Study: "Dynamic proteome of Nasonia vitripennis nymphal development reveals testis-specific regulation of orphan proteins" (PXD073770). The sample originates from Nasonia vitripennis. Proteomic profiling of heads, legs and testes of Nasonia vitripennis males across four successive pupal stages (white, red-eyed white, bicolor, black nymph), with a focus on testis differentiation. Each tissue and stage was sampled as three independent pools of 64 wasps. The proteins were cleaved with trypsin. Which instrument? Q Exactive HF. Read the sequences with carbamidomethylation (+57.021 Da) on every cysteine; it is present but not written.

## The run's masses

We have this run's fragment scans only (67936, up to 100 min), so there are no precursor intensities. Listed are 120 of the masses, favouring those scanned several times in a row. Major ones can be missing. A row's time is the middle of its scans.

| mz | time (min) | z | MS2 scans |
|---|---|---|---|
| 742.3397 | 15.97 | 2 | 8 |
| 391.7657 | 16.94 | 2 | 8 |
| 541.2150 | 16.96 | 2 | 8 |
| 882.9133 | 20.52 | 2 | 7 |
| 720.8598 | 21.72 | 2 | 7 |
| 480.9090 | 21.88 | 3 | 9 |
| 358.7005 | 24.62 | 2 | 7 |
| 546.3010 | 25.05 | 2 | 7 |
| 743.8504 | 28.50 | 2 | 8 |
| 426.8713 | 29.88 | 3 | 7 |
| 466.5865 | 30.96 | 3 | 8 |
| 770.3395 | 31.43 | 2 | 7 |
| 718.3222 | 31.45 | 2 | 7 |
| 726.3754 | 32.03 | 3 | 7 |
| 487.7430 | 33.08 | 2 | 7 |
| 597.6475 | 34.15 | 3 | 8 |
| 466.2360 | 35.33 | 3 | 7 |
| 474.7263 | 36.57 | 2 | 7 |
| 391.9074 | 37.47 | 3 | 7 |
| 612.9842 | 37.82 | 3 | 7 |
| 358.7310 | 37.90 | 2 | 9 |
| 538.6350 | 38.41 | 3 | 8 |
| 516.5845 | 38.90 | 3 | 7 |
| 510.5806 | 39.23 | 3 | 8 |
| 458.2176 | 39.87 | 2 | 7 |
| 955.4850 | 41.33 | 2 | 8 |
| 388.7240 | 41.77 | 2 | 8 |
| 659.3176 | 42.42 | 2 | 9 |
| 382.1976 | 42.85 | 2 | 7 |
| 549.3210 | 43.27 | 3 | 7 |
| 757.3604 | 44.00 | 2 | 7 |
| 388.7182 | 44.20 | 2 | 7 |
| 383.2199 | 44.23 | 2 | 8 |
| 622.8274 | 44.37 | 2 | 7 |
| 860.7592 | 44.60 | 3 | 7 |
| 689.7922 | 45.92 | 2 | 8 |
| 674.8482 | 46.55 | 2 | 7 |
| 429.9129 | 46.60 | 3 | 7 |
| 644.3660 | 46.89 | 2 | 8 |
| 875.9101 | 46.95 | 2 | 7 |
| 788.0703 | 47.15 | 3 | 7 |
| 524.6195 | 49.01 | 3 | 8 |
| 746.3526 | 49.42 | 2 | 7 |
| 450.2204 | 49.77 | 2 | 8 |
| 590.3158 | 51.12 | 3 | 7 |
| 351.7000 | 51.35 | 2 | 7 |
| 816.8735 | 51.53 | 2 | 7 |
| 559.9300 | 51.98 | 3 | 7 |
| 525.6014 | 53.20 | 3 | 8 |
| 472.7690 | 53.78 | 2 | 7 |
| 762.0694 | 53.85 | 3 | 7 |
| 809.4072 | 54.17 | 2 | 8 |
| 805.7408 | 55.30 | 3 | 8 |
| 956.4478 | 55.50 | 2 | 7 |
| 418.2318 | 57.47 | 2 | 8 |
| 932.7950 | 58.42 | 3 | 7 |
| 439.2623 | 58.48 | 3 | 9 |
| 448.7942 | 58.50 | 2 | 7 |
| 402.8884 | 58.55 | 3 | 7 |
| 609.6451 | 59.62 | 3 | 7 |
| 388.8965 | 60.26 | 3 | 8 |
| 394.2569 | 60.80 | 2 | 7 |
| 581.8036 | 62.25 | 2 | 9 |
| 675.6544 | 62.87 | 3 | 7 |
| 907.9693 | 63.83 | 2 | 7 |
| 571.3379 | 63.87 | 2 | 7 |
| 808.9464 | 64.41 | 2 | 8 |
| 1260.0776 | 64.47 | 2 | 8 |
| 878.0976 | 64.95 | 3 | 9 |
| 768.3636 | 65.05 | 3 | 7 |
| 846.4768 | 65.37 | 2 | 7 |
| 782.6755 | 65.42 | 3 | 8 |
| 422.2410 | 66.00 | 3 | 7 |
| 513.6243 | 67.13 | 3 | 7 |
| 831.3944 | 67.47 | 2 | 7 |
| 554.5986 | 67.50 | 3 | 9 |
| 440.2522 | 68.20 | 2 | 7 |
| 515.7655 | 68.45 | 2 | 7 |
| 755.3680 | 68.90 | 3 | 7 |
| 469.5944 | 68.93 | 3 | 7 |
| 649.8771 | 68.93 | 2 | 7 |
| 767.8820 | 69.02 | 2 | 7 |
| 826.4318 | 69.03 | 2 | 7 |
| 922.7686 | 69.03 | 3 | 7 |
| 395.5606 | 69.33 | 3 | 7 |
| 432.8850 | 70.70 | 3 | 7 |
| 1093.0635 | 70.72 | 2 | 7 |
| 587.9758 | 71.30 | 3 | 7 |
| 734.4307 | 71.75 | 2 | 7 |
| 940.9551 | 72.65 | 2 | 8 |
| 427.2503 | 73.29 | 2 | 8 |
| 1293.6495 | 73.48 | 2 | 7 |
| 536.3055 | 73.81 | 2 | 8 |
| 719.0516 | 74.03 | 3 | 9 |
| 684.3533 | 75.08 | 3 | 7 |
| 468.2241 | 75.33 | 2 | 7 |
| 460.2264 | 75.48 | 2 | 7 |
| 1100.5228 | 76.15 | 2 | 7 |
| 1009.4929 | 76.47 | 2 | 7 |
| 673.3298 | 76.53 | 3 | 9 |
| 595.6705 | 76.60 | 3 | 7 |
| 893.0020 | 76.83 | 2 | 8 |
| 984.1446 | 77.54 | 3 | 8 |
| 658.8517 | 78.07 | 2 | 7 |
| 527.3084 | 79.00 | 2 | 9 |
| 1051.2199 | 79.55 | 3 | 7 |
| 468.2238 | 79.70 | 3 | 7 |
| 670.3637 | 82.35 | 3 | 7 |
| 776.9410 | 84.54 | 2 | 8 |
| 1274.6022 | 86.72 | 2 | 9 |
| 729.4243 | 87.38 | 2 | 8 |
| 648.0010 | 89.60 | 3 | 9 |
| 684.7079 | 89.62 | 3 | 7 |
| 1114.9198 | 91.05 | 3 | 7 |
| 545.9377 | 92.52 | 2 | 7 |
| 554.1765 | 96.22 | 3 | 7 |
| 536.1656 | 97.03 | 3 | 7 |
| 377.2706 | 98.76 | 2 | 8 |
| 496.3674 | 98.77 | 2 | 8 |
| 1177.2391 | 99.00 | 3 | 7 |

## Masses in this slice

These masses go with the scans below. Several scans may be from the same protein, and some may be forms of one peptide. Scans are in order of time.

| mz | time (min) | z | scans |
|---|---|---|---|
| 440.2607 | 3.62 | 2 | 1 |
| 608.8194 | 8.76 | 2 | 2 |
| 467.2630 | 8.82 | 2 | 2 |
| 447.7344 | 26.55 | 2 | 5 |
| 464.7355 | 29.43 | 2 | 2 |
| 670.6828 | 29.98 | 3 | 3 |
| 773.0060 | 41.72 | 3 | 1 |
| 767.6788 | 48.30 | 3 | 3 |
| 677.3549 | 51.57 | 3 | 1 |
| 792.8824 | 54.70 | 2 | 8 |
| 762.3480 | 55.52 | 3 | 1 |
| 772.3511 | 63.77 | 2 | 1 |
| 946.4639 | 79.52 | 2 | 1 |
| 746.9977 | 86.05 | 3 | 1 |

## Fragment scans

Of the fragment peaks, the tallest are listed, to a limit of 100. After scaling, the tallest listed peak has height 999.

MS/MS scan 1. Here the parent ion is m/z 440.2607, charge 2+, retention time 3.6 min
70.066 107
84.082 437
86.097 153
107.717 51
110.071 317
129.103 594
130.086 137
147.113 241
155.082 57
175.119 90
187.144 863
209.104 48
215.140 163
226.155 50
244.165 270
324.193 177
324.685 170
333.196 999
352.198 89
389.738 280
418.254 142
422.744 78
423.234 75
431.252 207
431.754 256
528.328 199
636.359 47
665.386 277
Ions assigned: [(147.113, "y1+ +K"), (244.165, "y2+ +P"), (528.328, "y4+ +RQ"), (665.386, "y5+ +H"), (333.196, "y5++"), (389.738, "y6++ +L"), (215.140, "b2+ +TL"), (352.198, "b3+ +H"), (636.359, "b5+ +RQ"), (129.103, "y1-H2O+"), (130.086, "y1-NH3+"), (226.155, "y2-H2O+"), (324.685, "y5-NH3++"), (187.144, "a2+"), (431.252, "precursor-H2O++"), (431.754, "precursor-NH3++"), (70.066, "imm P"), (84.082, "imm K-NH3"), (86.097, "imm L/I"), (110.071, "imm H")]
Interpretation: TLHRQPK
Estimated confidence: 99%
From: Eukaryotic translation initiation factor 2 subunit 2 (100120982, A0A7M7IWJ0)

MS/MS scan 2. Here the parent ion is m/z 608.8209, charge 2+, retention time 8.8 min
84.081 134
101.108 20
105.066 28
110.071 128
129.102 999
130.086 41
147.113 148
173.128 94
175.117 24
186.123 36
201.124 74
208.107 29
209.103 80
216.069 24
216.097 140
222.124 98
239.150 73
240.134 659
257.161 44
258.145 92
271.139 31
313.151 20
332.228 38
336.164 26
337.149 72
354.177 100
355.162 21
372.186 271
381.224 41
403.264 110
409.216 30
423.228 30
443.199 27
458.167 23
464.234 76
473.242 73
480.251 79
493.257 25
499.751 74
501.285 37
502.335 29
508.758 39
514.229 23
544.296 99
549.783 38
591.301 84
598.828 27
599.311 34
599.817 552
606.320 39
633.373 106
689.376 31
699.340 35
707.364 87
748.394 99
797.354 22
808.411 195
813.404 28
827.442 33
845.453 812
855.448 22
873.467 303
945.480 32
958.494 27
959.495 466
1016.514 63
Ions assigned: [(147.113, "y1+ +K"), (332.228, "y3+ +GK"), (403.264, "y4+ +A"), (502.335, "y5+ +V"), (633.373, "y6+ +M"), (748.394, "y7+ +D"), (845.453, "y8+ +P"), (423.228, "y8++"), (959.495, "y9+ +N"), (480.251, "y9++"), (544.296, "y10++ +K"), (258.145, "b2+ +EK"), (372.186, "b3+ +N"), (129.102, "y1-H2O+"), (130.086, "y1-NH3+"), (827.442, "y8-H2O+"), (240.134, "b2-H2O+"), (354.177, "b3-H2O+"), (355.162, "b3-NH3+"), (797.354, "b7-NH3+"), (599.817, "precursor-H2O++"), (186.123, "internal-GK"), (257.161, "internal-AGK"), (458.167, "internal-NPDM"), (514.229, "internal-PDMVA"), (84.081, "imm K-NH3"), (101.108, "imm K")]
Interpretation: EKNPDMVAGKK
Estimated confidence: 99%
From: Eukaryotic translation initiation factor 2 subunit 2 (100120982, A0A7M7IWJ0)
Likely interfering peptide: TVAHTTATSATR, 2+, precursor 608.82. Ions: y1+ 175.117, b2+ 201.124, b4+ 409.216, y6+ 606.320, y7+ 707.364, y8+ 808.411, y10+ 1016.514

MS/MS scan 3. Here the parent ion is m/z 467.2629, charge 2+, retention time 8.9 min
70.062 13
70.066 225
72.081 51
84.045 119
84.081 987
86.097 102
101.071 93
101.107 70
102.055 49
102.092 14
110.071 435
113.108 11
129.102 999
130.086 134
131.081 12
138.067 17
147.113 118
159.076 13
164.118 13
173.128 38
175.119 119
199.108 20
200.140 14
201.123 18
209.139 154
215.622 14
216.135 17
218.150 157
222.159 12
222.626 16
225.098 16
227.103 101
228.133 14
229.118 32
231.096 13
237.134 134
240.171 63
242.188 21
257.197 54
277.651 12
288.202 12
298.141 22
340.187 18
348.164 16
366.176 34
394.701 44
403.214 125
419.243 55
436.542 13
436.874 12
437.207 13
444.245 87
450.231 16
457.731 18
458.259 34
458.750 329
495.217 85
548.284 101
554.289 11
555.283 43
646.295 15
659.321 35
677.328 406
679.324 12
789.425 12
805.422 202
Ions assigned: [(175.119, "y1+ +R"), (288.202, "y2+ +L"), (419.243, "y3+ +M"), (548.284, "y4+ +E"), (677.328, "y5+ +E"), (805.422, "y6+ +K"), (403.214, "y6++"), (257.197, "b2+ +KK"), (659.321, "y5-H2O+"), (394.701, "y6-NH3++"), (240.171, "b2-NH3+"), (101.107, "a1+"), (458.259, "precursor-H2O++"), (458.750, "precursor-NH3++"), (84.045, "imm E-H2O"), (84.081, "imm K-NH3"), (86.097, "imm L/I"), (102.055, "imm E")]
Interpretation: KKEEMLR
Estimated confidence: 98%
From: RRM domain-containing protein (A0A7M7QTA2)

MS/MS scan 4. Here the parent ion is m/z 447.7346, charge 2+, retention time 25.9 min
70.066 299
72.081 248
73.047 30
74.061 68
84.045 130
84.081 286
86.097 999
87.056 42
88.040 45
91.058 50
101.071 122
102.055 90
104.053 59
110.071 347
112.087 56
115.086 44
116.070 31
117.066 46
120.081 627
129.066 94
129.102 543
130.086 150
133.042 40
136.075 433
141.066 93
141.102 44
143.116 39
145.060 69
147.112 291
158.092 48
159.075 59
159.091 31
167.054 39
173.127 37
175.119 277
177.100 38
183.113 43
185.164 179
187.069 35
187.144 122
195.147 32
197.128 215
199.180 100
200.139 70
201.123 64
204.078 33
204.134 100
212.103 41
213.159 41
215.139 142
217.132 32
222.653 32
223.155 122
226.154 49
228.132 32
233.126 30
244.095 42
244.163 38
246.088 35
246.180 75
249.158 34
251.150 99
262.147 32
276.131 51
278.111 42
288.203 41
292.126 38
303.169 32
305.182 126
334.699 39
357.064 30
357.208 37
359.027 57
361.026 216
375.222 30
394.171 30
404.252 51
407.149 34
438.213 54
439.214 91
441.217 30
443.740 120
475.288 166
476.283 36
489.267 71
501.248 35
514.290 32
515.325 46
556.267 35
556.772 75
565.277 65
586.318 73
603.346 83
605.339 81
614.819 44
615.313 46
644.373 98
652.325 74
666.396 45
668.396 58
Ions assigned: [(147.112, "y1+ +K"), (204.134, "y2+ +G"), (305.182, "y3+ +T"), (404.252, "y4+ +V"), (475.288, "y5+ +A"), (603.346, "y6+ +Q"), (145.060, "b2+ +SG"), (292.126, "b3+ +F"), (129.102, "y1-H2O+"), (130.086, "y1-NH3+"), (586.318, "y6-NH3+"), (117.066, "a2+"), (72.081, "imm V"), (74.061, "imm T"), (84.045, "imm Q-NH3"), (84.081, "imm K-NH3"), (101.071, "imm Q"), (120.081, "imm F")]
Interpretation: SGFQAVTGK
Estimated confidence: 90%
From: Eukaryotic translation initiation factor 2 subunit 2 (100120982, A0A7M7IWJ0)

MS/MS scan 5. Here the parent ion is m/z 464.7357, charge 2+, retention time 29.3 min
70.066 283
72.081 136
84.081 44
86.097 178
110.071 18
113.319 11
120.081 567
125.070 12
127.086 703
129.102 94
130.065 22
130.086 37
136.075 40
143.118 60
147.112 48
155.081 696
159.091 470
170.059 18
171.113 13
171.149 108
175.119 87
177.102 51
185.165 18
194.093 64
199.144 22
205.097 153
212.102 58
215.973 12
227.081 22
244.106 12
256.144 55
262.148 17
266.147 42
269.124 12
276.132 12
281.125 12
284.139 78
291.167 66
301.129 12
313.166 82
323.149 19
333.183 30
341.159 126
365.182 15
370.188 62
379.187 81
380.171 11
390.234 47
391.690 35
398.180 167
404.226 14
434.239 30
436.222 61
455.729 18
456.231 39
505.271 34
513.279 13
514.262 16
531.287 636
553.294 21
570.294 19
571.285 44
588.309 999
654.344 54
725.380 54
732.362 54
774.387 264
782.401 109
Ions assigned: [(175.119, "y1+ +R"), (262.148, "y2+ +S"), (333.183, "y3+ +A"), (434.239, "y4+ +T"), (531.287, "y5+ +P"), (266.147, "y5++"), (588.309, "y6+ +G"), (774.387, "y7+ +W"), (436.222, "y8++ +P"), (155.081, "b2+ +GP"), (341.159, "b3+ +W"), (398.180, "b4+ +G"), (513.279, "y5-H2O+"), (514.262, "y5-NH3+"), (570.294, "y6-H2O+"), (571.285, "y6-NH3+"), (379.187, "y7-NH3++"), (323.149, "b3-H2O+"), (380.171, "b4-H2O+"), (127.086, "a2+"), (313.166, "a3+"), (370.188, "a4+"), (455.729, "precursor-H2O++"), (244.106, "internal-WG"), (256.144, "internal-PW-CO"), (284.139, "internal-PW"), (70.066, "imm P"), (159.091, "imm W")]
Interpretation: GPWGPTASR
Estimated confidence: 99%
From: RRM domain-containing protein (A0A7M7QTA2)
Likely interfering peptide: FGATYVGSK, 2+, precursor 465.24. Ions: y1+ 147.112, b2+ 205.097, b3+ 276.132, y3+ 291.167, y4+ 390.234, y5+ 553.294, y6+ 654.344, y7+ 725.380, y8+ 782.401

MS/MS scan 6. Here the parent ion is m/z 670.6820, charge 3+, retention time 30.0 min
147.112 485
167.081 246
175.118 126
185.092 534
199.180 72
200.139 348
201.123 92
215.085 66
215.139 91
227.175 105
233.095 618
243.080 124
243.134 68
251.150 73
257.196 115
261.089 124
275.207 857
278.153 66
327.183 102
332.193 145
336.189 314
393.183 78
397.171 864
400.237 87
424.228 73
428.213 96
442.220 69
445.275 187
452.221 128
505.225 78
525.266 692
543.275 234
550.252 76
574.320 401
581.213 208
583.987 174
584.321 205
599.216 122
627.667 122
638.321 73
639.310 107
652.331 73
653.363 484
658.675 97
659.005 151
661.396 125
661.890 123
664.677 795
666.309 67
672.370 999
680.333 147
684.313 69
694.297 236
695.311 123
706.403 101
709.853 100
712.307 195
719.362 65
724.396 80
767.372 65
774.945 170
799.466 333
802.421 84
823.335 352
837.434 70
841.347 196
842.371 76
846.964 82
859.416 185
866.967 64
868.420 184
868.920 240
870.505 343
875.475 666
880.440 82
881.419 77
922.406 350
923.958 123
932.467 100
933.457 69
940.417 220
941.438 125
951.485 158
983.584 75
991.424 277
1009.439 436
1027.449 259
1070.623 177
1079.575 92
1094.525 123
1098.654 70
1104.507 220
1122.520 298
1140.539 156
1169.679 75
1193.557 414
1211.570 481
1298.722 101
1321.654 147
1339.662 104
Ions assigned: [(147.112, "y1+ +K"), (275.207, "y2+ +K"), (574.320, "y5+ +PSD"), (336.189, "y6++ +P"), (799.466, "y7+ +K"), (400.237, "y7++"), (870.505, "y8+ +A"), (983.584, "y9+ +L"), (1070.623, "y10+ +S"), (1169.679, "y11+ +V"), (1298.722, "y12+ +E"), (706.403, "y13++ +I"), (774.945, "y14++ +H"), (846.964, "y16++ +GS"), (875.475, "y17++ +G"), (583.987, "y17+++"), (627.667, "y18+++ +M"), (261.089, "b2+ +EM"), (599.216, "b6+"), (712.307, "b7+ +I"), (841.347, "b8+ +E"), (940.417, "b9+ +V"), (1027.449, "b10+ +S"), (1140.539, "b11+ +L"), (1211.570, "b12+ +A"), (1339.662, "b13+ +K"), (868.420, "b17++"), (932.467, "b18++ +K"), (257.196, "y2-H2O+"), (653.363, "y6-H2O+"), (327.183, "y6-H2O++"), (866.967, "y17-NH3++"), (243.080, "b2-H2O+"), (581.213, "b6-H2O+"), (694.297, "b7-H2O+"), (823.335, "b8-H2O+"), (922.406, "b9-H2O+"), (1009.439, "b10-H2O+"), (505.225, "b10-H2O++"), (1122.520, "b11-H2O+"), (1193.557, "b12-H2O+"), (1321.654, "b13-H2O+"), (709.853, "b14-H2O++"), (859.416, "b17-H2O++"), (923.958, "b18-NH3++"), (233.095, "a2+"), (684.313, "a7+"), (664.677, "precursor-H2O+++"), (167.081, "internal-PS-H2O"), (185.092, "internal-PS"), (200.139, "internal-AK"), (201.123, "internal-SL"), (215.139, "internal-IE-CO"), (243.134, "internal-IE"), (251.150, "internal-HI"), (397.171, "internal-PPSD"), (428.213, "internal-PSDK"), (525.266, "internal-PPSDK"), (584.321, "y17+++ 13C"), (868.920, "b17++ 13C")]
Interpretation: EMGGSHIEVSLAKPPSDKK
Estimated confidence: 99%
From: RRM domain-containing protein (A0A7M7QTA2)

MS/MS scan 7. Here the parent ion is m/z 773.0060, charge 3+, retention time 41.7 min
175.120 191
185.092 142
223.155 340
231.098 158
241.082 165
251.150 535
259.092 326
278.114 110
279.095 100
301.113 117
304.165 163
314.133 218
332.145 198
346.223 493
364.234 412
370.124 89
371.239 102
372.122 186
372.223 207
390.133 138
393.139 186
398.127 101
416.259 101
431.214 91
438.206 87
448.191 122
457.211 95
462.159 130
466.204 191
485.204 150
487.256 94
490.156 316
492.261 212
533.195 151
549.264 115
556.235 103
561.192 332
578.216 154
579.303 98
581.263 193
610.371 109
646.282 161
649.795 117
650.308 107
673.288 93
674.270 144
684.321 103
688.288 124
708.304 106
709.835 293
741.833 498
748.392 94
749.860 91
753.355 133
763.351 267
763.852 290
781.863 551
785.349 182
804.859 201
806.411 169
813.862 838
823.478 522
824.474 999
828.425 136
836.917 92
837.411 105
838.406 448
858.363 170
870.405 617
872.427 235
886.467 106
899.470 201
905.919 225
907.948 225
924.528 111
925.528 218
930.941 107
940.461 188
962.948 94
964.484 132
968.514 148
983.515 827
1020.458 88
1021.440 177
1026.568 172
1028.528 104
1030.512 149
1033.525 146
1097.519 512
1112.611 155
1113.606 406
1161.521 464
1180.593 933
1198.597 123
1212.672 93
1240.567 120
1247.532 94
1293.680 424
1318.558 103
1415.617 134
Ions assigned: [(175.120, "y1+ +R"), (371.239, "y3+ +PV"), (1161.521, "y11+"), (581.263, "y11++"), (649.795, "y12++ +H"), (741.833, "y14++ +PS"), (785.349, "y15++ +S"), (813.862, "y16++ +G"), (870.405, "y17++ +L"), (905.919, "y18++ +A"), (962.948, "y19++ +N"), (1020.458, "y20++ +D"), (278.114, "b3+ +GGY"), (393.139, "b4+ +D"), (578.216, "b6+ +NA"), (1097.519, "y11-CH4SO+"), (549.264, "y11-CH4SO++"), (709.835, "y14-CH4SO++"), (753.355, "y15-CH4SO++"), (781.863, "y16-CH4SO++"), (804.859, "y16-H2O++"), (838.406, "y17-CH4SO++"), (930.941, "y19-CH4SO++"), (490.156, "b5-NH3+"), (561.192, "b6-NH3+"), (673.288, "b7-H2O+"), (674.270, "b7-NH3+"), (301.113, "internal-DNA")]
Interpretation: GGYDNALGSPSHPGM[Oxidation]M[Oxidation]GGPMPVR
Estimated confidence: 40%
Also possible: GGYDNALGSPSHPGMM[Oxidation]GGPM[Oxidation]PVR (25%); GGYDNALGSPSHPGM[Oxidation]MGGPM[Oxidation]PVR (20%)
The doubt is over which residue is modified.
From: RRM domain-containing protein (A0A7M7QTA2)
Likely interfering peptide: TTEVSTTPPVNGIAR, 2+, precursor 771.91. Ions: b3+ 332.145, y4+ 416.259, b4+ 431.214, y8+ 823.478, y9+ 924.528, y11+ 1112.611

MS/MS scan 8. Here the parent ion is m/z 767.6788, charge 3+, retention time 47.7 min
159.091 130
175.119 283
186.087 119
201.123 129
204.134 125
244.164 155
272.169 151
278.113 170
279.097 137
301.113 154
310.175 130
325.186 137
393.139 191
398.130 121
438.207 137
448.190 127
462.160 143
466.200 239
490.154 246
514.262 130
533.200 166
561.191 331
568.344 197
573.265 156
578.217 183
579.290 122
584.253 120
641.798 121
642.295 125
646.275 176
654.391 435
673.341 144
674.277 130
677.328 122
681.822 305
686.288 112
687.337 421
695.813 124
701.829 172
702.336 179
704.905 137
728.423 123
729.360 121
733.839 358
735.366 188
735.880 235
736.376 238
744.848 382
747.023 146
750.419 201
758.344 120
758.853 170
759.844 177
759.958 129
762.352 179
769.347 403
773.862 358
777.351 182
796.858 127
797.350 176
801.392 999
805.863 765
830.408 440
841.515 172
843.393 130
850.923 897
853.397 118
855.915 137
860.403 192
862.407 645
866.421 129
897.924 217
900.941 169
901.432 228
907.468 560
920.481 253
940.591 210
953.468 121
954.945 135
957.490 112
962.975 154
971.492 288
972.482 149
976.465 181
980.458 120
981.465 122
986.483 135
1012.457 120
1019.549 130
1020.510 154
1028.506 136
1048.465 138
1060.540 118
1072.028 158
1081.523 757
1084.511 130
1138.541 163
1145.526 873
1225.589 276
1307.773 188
Ions assigned: [(175.119, "y1+ +R"), (729.360, "y7+"), (860.403, "y8+ +M"), (1048.465, "y10+ +GM"), (1145.526, "y11+ +P"), (573.265, "y11++"), (641.798, "y12++ +H"), (733.839, "y14++ +PS"), (777.351, "y15++ +S"), (805.863, "y16++ +G"), (862.407, "y17++ +L"), (897.924, "y18++ +A"), (954.945, "y19++ +N"), (1012.457, "y20++ +D"), (278.113, "b3+ +GGY"), (393.139, "b4+ +D"), (578.217, "b6+ +NA"), (843.393, "y8-NH3+"), (1081.523, "y11-CH4SO+"), (773.862, "y16-CH4SO++"), (796.858, "y16-H2O++"), (797.350, "y16-NH3++"), (830.408, "y17-CH4SO++"), (853.397, "y17-H2O++"), (980.458, "y20-CH4SO++"), (490.154, "b5-NH3+"), (561.191, "b6-NH3+"), (674.277, "b7-NH3+"), (301.113, "internal-DNA"), (642.295, "y12++ 13C")]
Interpretation: GGYDNALGSPSHPGMMGGPM[Oxidation]PVR
Estimated confidence: 90%
Also possible: GGYDNALGSPSHPGMM[Oxidation]GGPMPVR (10%)
The doubt is over which residue is modified.
From: RRM domain-containing protein (A0A7M7QTA2)

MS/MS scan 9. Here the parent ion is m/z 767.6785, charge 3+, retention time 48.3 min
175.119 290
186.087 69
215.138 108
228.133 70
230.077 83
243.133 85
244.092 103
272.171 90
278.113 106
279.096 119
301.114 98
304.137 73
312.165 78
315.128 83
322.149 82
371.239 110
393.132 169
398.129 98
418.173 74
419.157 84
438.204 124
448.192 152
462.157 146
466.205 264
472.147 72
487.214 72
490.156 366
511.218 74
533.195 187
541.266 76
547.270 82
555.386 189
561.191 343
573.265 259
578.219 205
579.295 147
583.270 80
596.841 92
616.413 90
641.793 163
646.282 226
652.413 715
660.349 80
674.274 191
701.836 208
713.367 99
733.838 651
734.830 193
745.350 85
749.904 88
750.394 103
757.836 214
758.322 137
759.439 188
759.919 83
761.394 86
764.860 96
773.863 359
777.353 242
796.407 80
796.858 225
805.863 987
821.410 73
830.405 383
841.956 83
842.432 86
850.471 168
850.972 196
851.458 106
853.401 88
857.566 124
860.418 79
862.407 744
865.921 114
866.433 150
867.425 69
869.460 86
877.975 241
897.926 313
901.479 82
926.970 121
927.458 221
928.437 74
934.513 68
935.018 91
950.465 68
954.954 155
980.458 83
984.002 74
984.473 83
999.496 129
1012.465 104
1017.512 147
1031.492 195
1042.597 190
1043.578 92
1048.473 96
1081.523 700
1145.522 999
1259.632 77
Same precursor as scan 8. A modification may sit on another residue here, which would move the fragments between the two sites. Shared peaks include that scan's y12++, y14++, y15++, y16++, y17++, y18++, y19++ and y20++.
Ions assigned: [(175.119, "y1+ +R"), (371.239, "y3+ +PV"), (713.367, "y7+"), (860.418, "y8+ +M[Oxidation]"), (1048.473, "y10+ +GM"), (1145.522, "y11+ +P"), (573.265, "y11++"), (641.793, "y12++ +H"), (733.838, "y14++ +PS"), (777.353, "y15++ +S"), (805.863, "y16++ +G"), (862.407, "y17++ +L"), (897.926, "y18++ +A"), (954.954, "y19++ +N"), (1012.465, "y20++ +D"), (278.113, "b3+ +GGY"), (578.219, "b6+ +DNA"), (243.133, "y4-NH3++"), (796.407, "y8-CH4SO+"), (927.458, "y9-CH4SO+"), (984.473, "y10-CH4SO+"), (1081.523, "y11-CH4SO+"), (541.266, "y11-CH4SO++"), (701.836, "y14-CH4SO++"), (745.350, "y15-CH4SO++"), (773.863, "y16-CH4SO++"), (796.858, "y16-H2O++"), (830.405, "y17-CH4SO++"), (853.401, "y17-H2O++"), (865.921, "y18-CH4SO++"), (980.458, "y20-CH4SO++"), (490.156, "b5-NH3+"), (561.191, "b6-NH3+"), (674.274, "b7-NH3+"), (301.114, "internal-DNA"), (304.137, "internal-PSH-H2O"), (322.149, "internal-PSH")]
Interpretation: GGYDNALGSPSHPGMM[Oxidation]GGPMPVR
Estimated confidence: 85%
Also possible: GGYDNALGSPSHPGM[Oxidation]MGGPMPVR (5%); GGYDNALGSPSHPGMMGGPM[Oxidation]PVR (5%)
The doubt is over which residue is modified.
From: RRM domain-containing protein (A0A7M7QTA2)

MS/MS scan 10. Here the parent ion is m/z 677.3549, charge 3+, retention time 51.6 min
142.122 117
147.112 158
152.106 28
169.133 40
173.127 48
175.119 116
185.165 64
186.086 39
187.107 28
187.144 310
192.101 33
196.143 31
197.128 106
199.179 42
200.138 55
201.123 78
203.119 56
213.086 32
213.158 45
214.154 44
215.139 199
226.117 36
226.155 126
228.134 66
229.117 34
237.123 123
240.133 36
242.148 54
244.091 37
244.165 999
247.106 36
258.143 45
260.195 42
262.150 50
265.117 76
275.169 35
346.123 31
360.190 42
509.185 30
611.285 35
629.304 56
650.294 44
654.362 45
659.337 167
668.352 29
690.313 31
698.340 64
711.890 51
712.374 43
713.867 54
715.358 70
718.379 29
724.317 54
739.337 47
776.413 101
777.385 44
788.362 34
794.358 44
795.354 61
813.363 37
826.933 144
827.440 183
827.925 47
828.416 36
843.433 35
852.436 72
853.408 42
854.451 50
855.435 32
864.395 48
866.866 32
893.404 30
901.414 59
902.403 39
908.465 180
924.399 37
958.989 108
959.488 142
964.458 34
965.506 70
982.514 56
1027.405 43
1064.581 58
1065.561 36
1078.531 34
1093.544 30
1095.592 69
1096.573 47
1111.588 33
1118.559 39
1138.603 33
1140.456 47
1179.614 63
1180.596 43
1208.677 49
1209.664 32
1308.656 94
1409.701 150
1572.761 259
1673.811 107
Ions assigned: [(147.112, "y1+ +K"), (244.165, "y2+ +P"), (698.340, "y6+"), (854.451, "y7+ +R"), (982.514, "y8+ +Q"), (1095.592, "y9+ +L"), (1208.677, "y10+ +L"), (711.890, "y12++ +DV"), (776.413, "y13++ +E"), (826.933, "y14++ +T"), (908.465, "y15++ +Y"), (958.989, "y16++ +T"), (215.139, "b2+ +IT"), (226.155, "y2-H2O+"), (197.128, "b2-H2O+"), (360.190, "b3-H2O+"), (827.440, "b14-H2O++"), (827.925, "b14-NH3++"), (187.144, "a2+"), (346.123, "internal-TED"), (509.185, "internal-YTED"), (959.488, "y16++ 13C")]
Interpretation: ITYTEDVLLQRPNQDPK
Estimated confidence: 99%
From: NADH dehydrogenase [ubiquinone] 1 alpha subcomplex assembly factor 3 (A0A7M7H603)

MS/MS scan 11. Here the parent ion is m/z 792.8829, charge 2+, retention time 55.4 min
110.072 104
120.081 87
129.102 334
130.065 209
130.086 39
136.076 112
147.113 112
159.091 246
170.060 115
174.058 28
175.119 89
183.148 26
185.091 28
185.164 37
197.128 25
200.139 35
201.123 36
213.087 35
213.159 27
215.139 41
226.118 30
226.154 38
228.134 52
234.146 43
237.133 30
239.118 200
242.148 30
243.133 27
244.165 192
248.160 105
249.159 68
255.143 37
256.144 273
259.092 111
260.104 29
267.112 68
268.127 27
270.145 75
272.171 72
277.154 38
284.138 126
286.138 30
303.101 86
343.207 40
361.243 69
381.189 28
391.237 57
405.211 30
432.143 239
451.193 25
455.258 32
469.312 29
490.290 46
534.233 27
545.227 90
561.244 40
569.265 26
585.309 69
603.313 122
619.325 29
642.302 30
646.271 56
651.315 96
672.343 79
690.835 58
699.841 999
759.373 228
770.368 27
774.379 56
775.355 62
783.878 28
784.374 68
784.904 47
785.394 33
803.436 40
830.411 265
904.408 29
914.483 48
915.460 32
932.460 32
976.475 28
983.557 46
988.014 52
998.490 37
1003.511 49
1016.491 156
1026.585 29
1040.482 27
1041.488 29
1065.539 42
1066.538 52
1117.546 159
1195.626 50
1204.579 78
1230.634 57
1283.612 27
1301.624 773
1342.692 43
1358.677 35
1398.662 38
Ions assigned: [(175.119, "y1+ +R"), (272.171, "y2+ +P"), (585.309, "y6+"), (672.343, "y7+ +S"), (759.373, "y8+ +S"), (830.411, "y9+ +A"), (1016.491, "y10+ +W"), (1117.546, "y11+ +T"), (1204.579, "y12+ +S"), (1301.624, "y13+ +P"), (651.315, "y13++"), (699.841, "y14++ +P"), (284.138, "b2+ +WP"), (381.189, "b3+ +P"), (255.143, "y2-NH3+"), (1283.612, "y13-H2O+"), (690.835, "y14-H2O++"), (256.144, "a2+"), (783.878, "precursor-H2O++"), (784.374, "precursor-NH3++"), (185.091, "internal-PS"), (226.118, "internal-QP"), (268.127, "internal-PST-H2O"), (286.138, "internal-PST"), (159.091, "imm W")]
Interpretation: WPPSTWASSGGAQPR
Estimated confidence: 99%
From: RRM domain-containing protein (A0A7M7QTA2)
Likely interfering peptide: KVQINAESLPDFPK, 2+, precursor 793.43. Ions: y1+ 147.113, y2+ 244.165, b4+ 469.312, y5+ 603.313, b9+ 983.557, y9+ 1003.511, b11+ 1195.626, y11+ 1230.634, b12+ 1342.692

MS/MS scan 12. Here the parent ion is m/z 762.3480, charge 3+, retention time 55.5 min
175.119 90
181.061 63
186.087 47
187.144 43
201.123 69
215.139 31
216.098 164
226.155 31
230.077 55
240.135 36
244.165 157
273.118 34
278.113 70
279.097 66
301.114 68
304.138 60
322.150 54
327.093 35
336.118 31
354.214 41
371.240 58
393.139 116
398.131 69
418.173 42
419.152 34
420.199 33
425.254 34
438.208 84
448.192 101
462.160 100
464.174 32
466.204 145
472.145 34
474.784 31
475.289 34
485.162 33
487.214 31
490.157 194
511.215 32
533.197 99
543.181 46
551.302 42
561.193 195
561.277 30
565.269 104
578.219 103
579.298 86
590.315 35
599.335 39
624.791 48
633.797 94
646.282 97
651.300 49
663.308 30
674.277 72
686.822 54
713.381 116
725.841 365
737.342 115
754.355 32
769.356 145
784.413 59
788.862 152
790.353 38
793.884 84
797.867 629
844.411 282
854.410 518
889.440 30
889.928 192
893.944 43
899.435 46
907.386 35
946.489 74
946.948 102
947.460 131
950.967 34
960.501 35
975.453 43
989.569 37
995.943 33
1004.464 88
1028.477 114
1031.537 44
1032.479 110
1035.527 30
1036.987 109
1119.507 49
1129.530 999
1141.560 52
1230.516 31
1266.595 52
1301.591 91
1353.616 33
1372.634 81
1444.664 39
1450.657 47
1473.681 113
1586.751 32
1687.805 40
Relative to scan 9, this peptide measures about 15.99 Da lighter. The peaks in common include that scan's b3+, b6+, y1+, y3+ and y7+. Moved by the same mass, divided by the ion's charge: scan 9's y8+ to 844.411, y10+ to 1032.479, y11+ to 1129.530, y11++ to 565.269, y12++ to 633.797.
Ions assigned: [(175.119, "y1+ +R"), (371.240, "y3+ +PV"), (599.335, "y5+ +PM"), (713.381, "y7+ +GG"), (844.411, "y8+ +M"), (975.453, "y9+ +M"), (1032.479, "y10+ +G"), (1129.530, "y11+ +P"), (565.269, "y11++"), (1266.595, "y12+ +H"), (633.797, "y12++"), (1353.616, "y13+ +S"), (725.841, "y14++ +P"), (769.356, "y15++ +S"), (797.867, "y16++ +G"), (854.410, "y17++ +L"), (889.928, "y18++ +A"), (946.948, "y19++ +N"), (1004.464, "y20++ +D"), (278.113, "b3+ +GGY"), (393.139, "b4+ +D"), (578.219, "b6+ +NA"), (354.214, "y3-NH3+"), (788.862, "y16-H2O++"), (995.943, "y20-NH3++"), (490.157, "b5-NH3+"), (561.193, "b6-NH3+"), (674.277, "b7-NH3+"), (186.087, "internal-NA"), (230.077, "internal-DN"), (279.097, "internal-YD"), (301.114, "internal-DNA"), (304.138, "internal-PSH-H2O"), (322.150, "internal-PSH"), (336.118, "internal-GYD"), (464.174, "internal-YDNA")]
Interpretation: GGYDNALGSPSHPGMMGGPMPVR
Estimated confidence: 99%
From: RRM domain-containing protein (A0A7M7QTA2)

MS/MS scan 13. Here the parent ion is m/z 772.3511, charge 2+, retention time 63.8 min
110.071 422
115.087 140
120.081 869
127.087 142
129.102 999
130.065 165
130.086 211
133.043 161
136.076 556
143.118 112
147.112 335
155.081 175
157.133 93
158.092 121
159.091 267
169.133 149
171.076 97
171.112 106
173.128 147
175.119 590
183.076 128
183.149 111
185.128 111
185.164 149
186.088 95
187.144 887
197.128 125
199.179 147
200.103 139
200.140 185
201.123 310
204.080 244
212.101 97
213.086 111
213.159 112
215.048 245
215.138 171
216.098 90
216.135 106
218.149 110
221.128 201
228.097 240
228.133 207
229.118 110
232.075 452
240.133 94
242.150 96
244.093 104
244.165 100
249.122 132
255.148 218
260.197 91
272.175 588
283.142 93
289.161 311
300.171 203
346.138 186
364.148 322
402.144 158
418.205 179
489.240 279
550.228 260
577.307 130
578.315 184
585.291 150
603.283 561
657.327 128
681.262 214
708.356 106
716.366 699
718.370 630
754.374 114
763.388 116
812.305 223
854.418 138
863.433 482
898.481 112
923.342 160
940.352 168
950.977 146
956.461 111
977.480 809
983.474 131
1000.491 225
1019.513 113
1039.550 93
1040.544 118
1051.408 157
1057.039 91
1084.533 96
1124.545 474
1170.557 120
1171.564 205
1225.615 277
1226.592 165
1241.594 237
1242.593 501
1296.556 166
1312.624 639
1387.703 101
Ions assigned: [(175.119, "y1+ +R"), (289.161, "y2+ +N"), (418.205, "y3+ +E"), (489.240, "y4+ +A"), (603.283, "y5+ +N"), (716.366, "y6+ +L"), (863.433, "y7+ +F"), (977.480, "y8+ +N"), (1124.545, "y9+ +F"), (1312.624, "y11+ +ST"), (232.075, "b2+ +AC"), (681.262, "b6+"), (158.092, "y1-NH3+"), (402.144, "b4-H2O+"), (204.080, "a2+"), (120.081, "imm F"), (133.043, "imm C(cam)")]
Interpretation: ACSTFNFLNAENR
Estimated confidence: 99%
From: NADH dehydrogenase [ubiquinone] 1 alpha subcomplex assembly factor 3 (A0A7M7H603)

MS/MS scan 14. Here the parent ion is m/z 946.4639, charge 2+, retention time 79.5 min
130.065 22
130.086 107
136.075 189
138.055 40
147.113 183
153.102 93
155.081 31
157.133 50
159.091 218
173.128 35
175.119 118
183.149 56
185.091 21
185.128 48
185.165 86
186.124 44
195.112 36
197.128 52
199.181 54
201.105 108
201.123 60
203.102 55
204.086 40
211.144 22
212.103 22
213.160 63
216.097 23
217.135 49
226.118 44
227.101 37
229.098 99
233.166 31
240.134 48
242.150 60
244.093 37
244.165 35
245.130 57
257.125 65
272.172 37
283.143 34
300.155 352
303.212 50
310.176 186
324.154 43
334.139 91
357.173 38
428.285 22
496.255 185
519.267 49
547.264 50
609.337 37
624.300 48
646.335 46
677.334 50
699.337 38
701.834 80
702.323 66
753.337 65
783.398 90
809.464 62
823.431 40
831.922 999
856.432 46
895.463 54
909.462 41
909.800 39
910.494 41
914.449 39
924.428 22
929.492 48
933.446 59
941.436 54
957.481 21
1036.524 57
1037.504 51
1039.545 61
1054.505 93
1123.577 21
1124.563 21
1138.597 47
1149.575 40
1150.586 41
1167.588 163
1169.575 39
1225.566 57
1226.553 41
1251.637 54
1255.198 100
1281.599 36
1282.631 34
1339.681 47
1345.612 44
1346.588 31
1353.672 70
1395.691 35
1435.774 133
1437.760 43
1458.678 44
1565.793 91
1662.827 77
Ions assigned: no ion series assigned
Interpretation: unidentified

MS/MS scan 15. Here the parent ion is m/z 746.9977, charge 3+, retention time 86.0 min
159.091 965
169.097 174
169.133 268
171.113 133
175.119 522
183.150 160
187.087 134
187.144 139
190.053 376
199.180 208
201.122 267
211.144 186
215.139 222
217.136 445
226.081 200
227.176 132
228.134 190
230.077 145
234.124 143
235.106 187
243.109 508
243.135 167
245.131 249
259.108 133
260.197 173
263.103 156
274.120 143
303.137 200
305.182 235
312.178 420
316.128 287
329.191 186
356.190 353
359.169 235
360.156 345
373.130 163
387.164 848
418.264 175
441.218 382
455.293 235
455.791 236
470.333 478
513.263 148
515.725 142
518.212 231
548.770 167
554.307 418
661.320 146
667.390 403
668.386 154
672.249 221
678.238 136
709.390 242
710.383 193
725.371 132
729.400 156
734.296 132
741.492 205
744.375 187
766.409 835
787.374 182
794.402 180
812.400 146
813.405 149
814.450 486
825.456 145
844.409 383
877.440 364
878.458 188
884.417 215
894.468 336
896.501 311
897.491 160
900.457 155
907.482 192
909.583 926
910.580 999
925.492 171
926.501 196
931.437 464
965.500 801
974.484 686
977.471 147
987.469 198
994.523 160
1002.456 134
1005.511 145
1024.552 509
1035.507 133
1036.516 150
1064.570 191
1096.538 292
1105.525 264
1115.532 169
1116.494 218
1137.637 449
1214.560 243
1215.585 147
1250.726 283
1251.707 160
Ions assigned: [(175.119, "y1+ +R"), (329.191, "y3+ +PG"), (787.374, "y8+"), (844.409, "y9+ +G"), (931.437, "y10+ +S"), (1214.560, "y12+ +PW"), (230.077, "b2+ +ND"), (159.091, "imm W")]
Interpretation: NDTYGWTWPWSGGGGTWPGR isolated at M+1
Estimated confidence: 75%
From: RRM domain-containing protein (A0A7M7QTA2), if the peptide is right

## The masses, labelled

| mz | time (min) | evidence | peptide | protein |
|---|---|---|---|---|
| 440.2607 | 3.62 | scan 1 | TLHRQPK | Eukaryotic translation initiation factor 2 subunit 2 (A0A7M7IWJ0) |
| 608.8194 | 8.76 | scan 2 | EKNPDMVAGKK | Eukaryotic translation initiation factor 2 subunit 2 (A0A7M7IWJ0) |
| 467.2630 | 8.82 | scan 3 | KKEEMLR | RRM domain-containing protein (A0A7M7QTA2) |
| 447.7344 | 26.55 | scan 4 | SGFQAVTGK | Eukaryotic translation initiation factor 2 subunit 2 (A0A7M7IWJ0) |
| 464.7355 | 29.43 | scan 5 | GPWGPTASR | RRM domain-containing protein (A0A7M7QTA2) |
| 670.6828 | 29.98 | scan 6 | EMGGSHIEVSLAKPPSDKK | RRM domain-containing protein (A0A7M7QTA2) |
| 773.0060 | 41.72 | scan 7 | GGYDNALGSPSHPGM[Oxidation]M[Oxidation]GGPMPVR (site uncertain) | RRM domain-containing protein (A0A7M7QTA2) |
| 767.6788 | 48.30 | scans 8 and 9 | GGYDNALGSPSHPGMMGGPM[Oxidation]PVR (site uncertain) | RRM domain-containing protein (A0A7M7QTA2) |
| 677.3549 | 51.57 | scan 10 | ITYTEDVLLQRPNQDPK | NADH dehydrogenase [ubiquinone] 1 alpha subcomplex assembly factor 3 (A0A7M7H603) |
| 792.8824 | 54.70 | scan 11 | WPPSTWASSGGAQPR | RRM domain-containing protein (A0A7M7QTA2) |
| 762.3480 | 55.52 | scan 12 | GGYDNALGSPSHPGMMGGPMPVR | RRM domain-containing protein (A0A7M7QTA2) |
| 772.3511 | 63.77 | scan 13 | ACSTFNFLNAENR | NADH dehydrogenase [ubiquinone] 1 alpha subcomplex assembly factor 3 (A0A7M7H603) |
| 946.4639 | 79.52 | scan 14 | unassigned | - |
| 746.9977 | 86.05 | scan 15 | NDTYGWTWPWSGGGGTWPGR isolated at M+1 (uncertain) | RRM domain-containing protein (A0A7M7QTA2), if the peptide is right |

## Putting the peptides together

- Scans 1, 2 and 4: 3 peptides of Eukaryotic translation initiation factor 2 subunit 2 (100120982, A0A7M7IWJ0). These scans cover residues 180-190, 219-225 and 307-315 of its 324 residues.
- Scans 3, 5, 6, 7, 8, 9, 11 and 12: 5 peptides of RRM domain-containing protein (A0A7M7QTA2). These scans cover residues 471-496, 513-535, 575-589 and 593-601 of its 652 residues. Scan 15 may belong here too.
- Scans 10 and 13: 2 peptides of NADH dehydrogenase [ubiquinone] 1 alpha subcomplex assembly factor 3 (A0A7M7H603). These scans cover residues 144-156 and 167-183 of its 252 residues.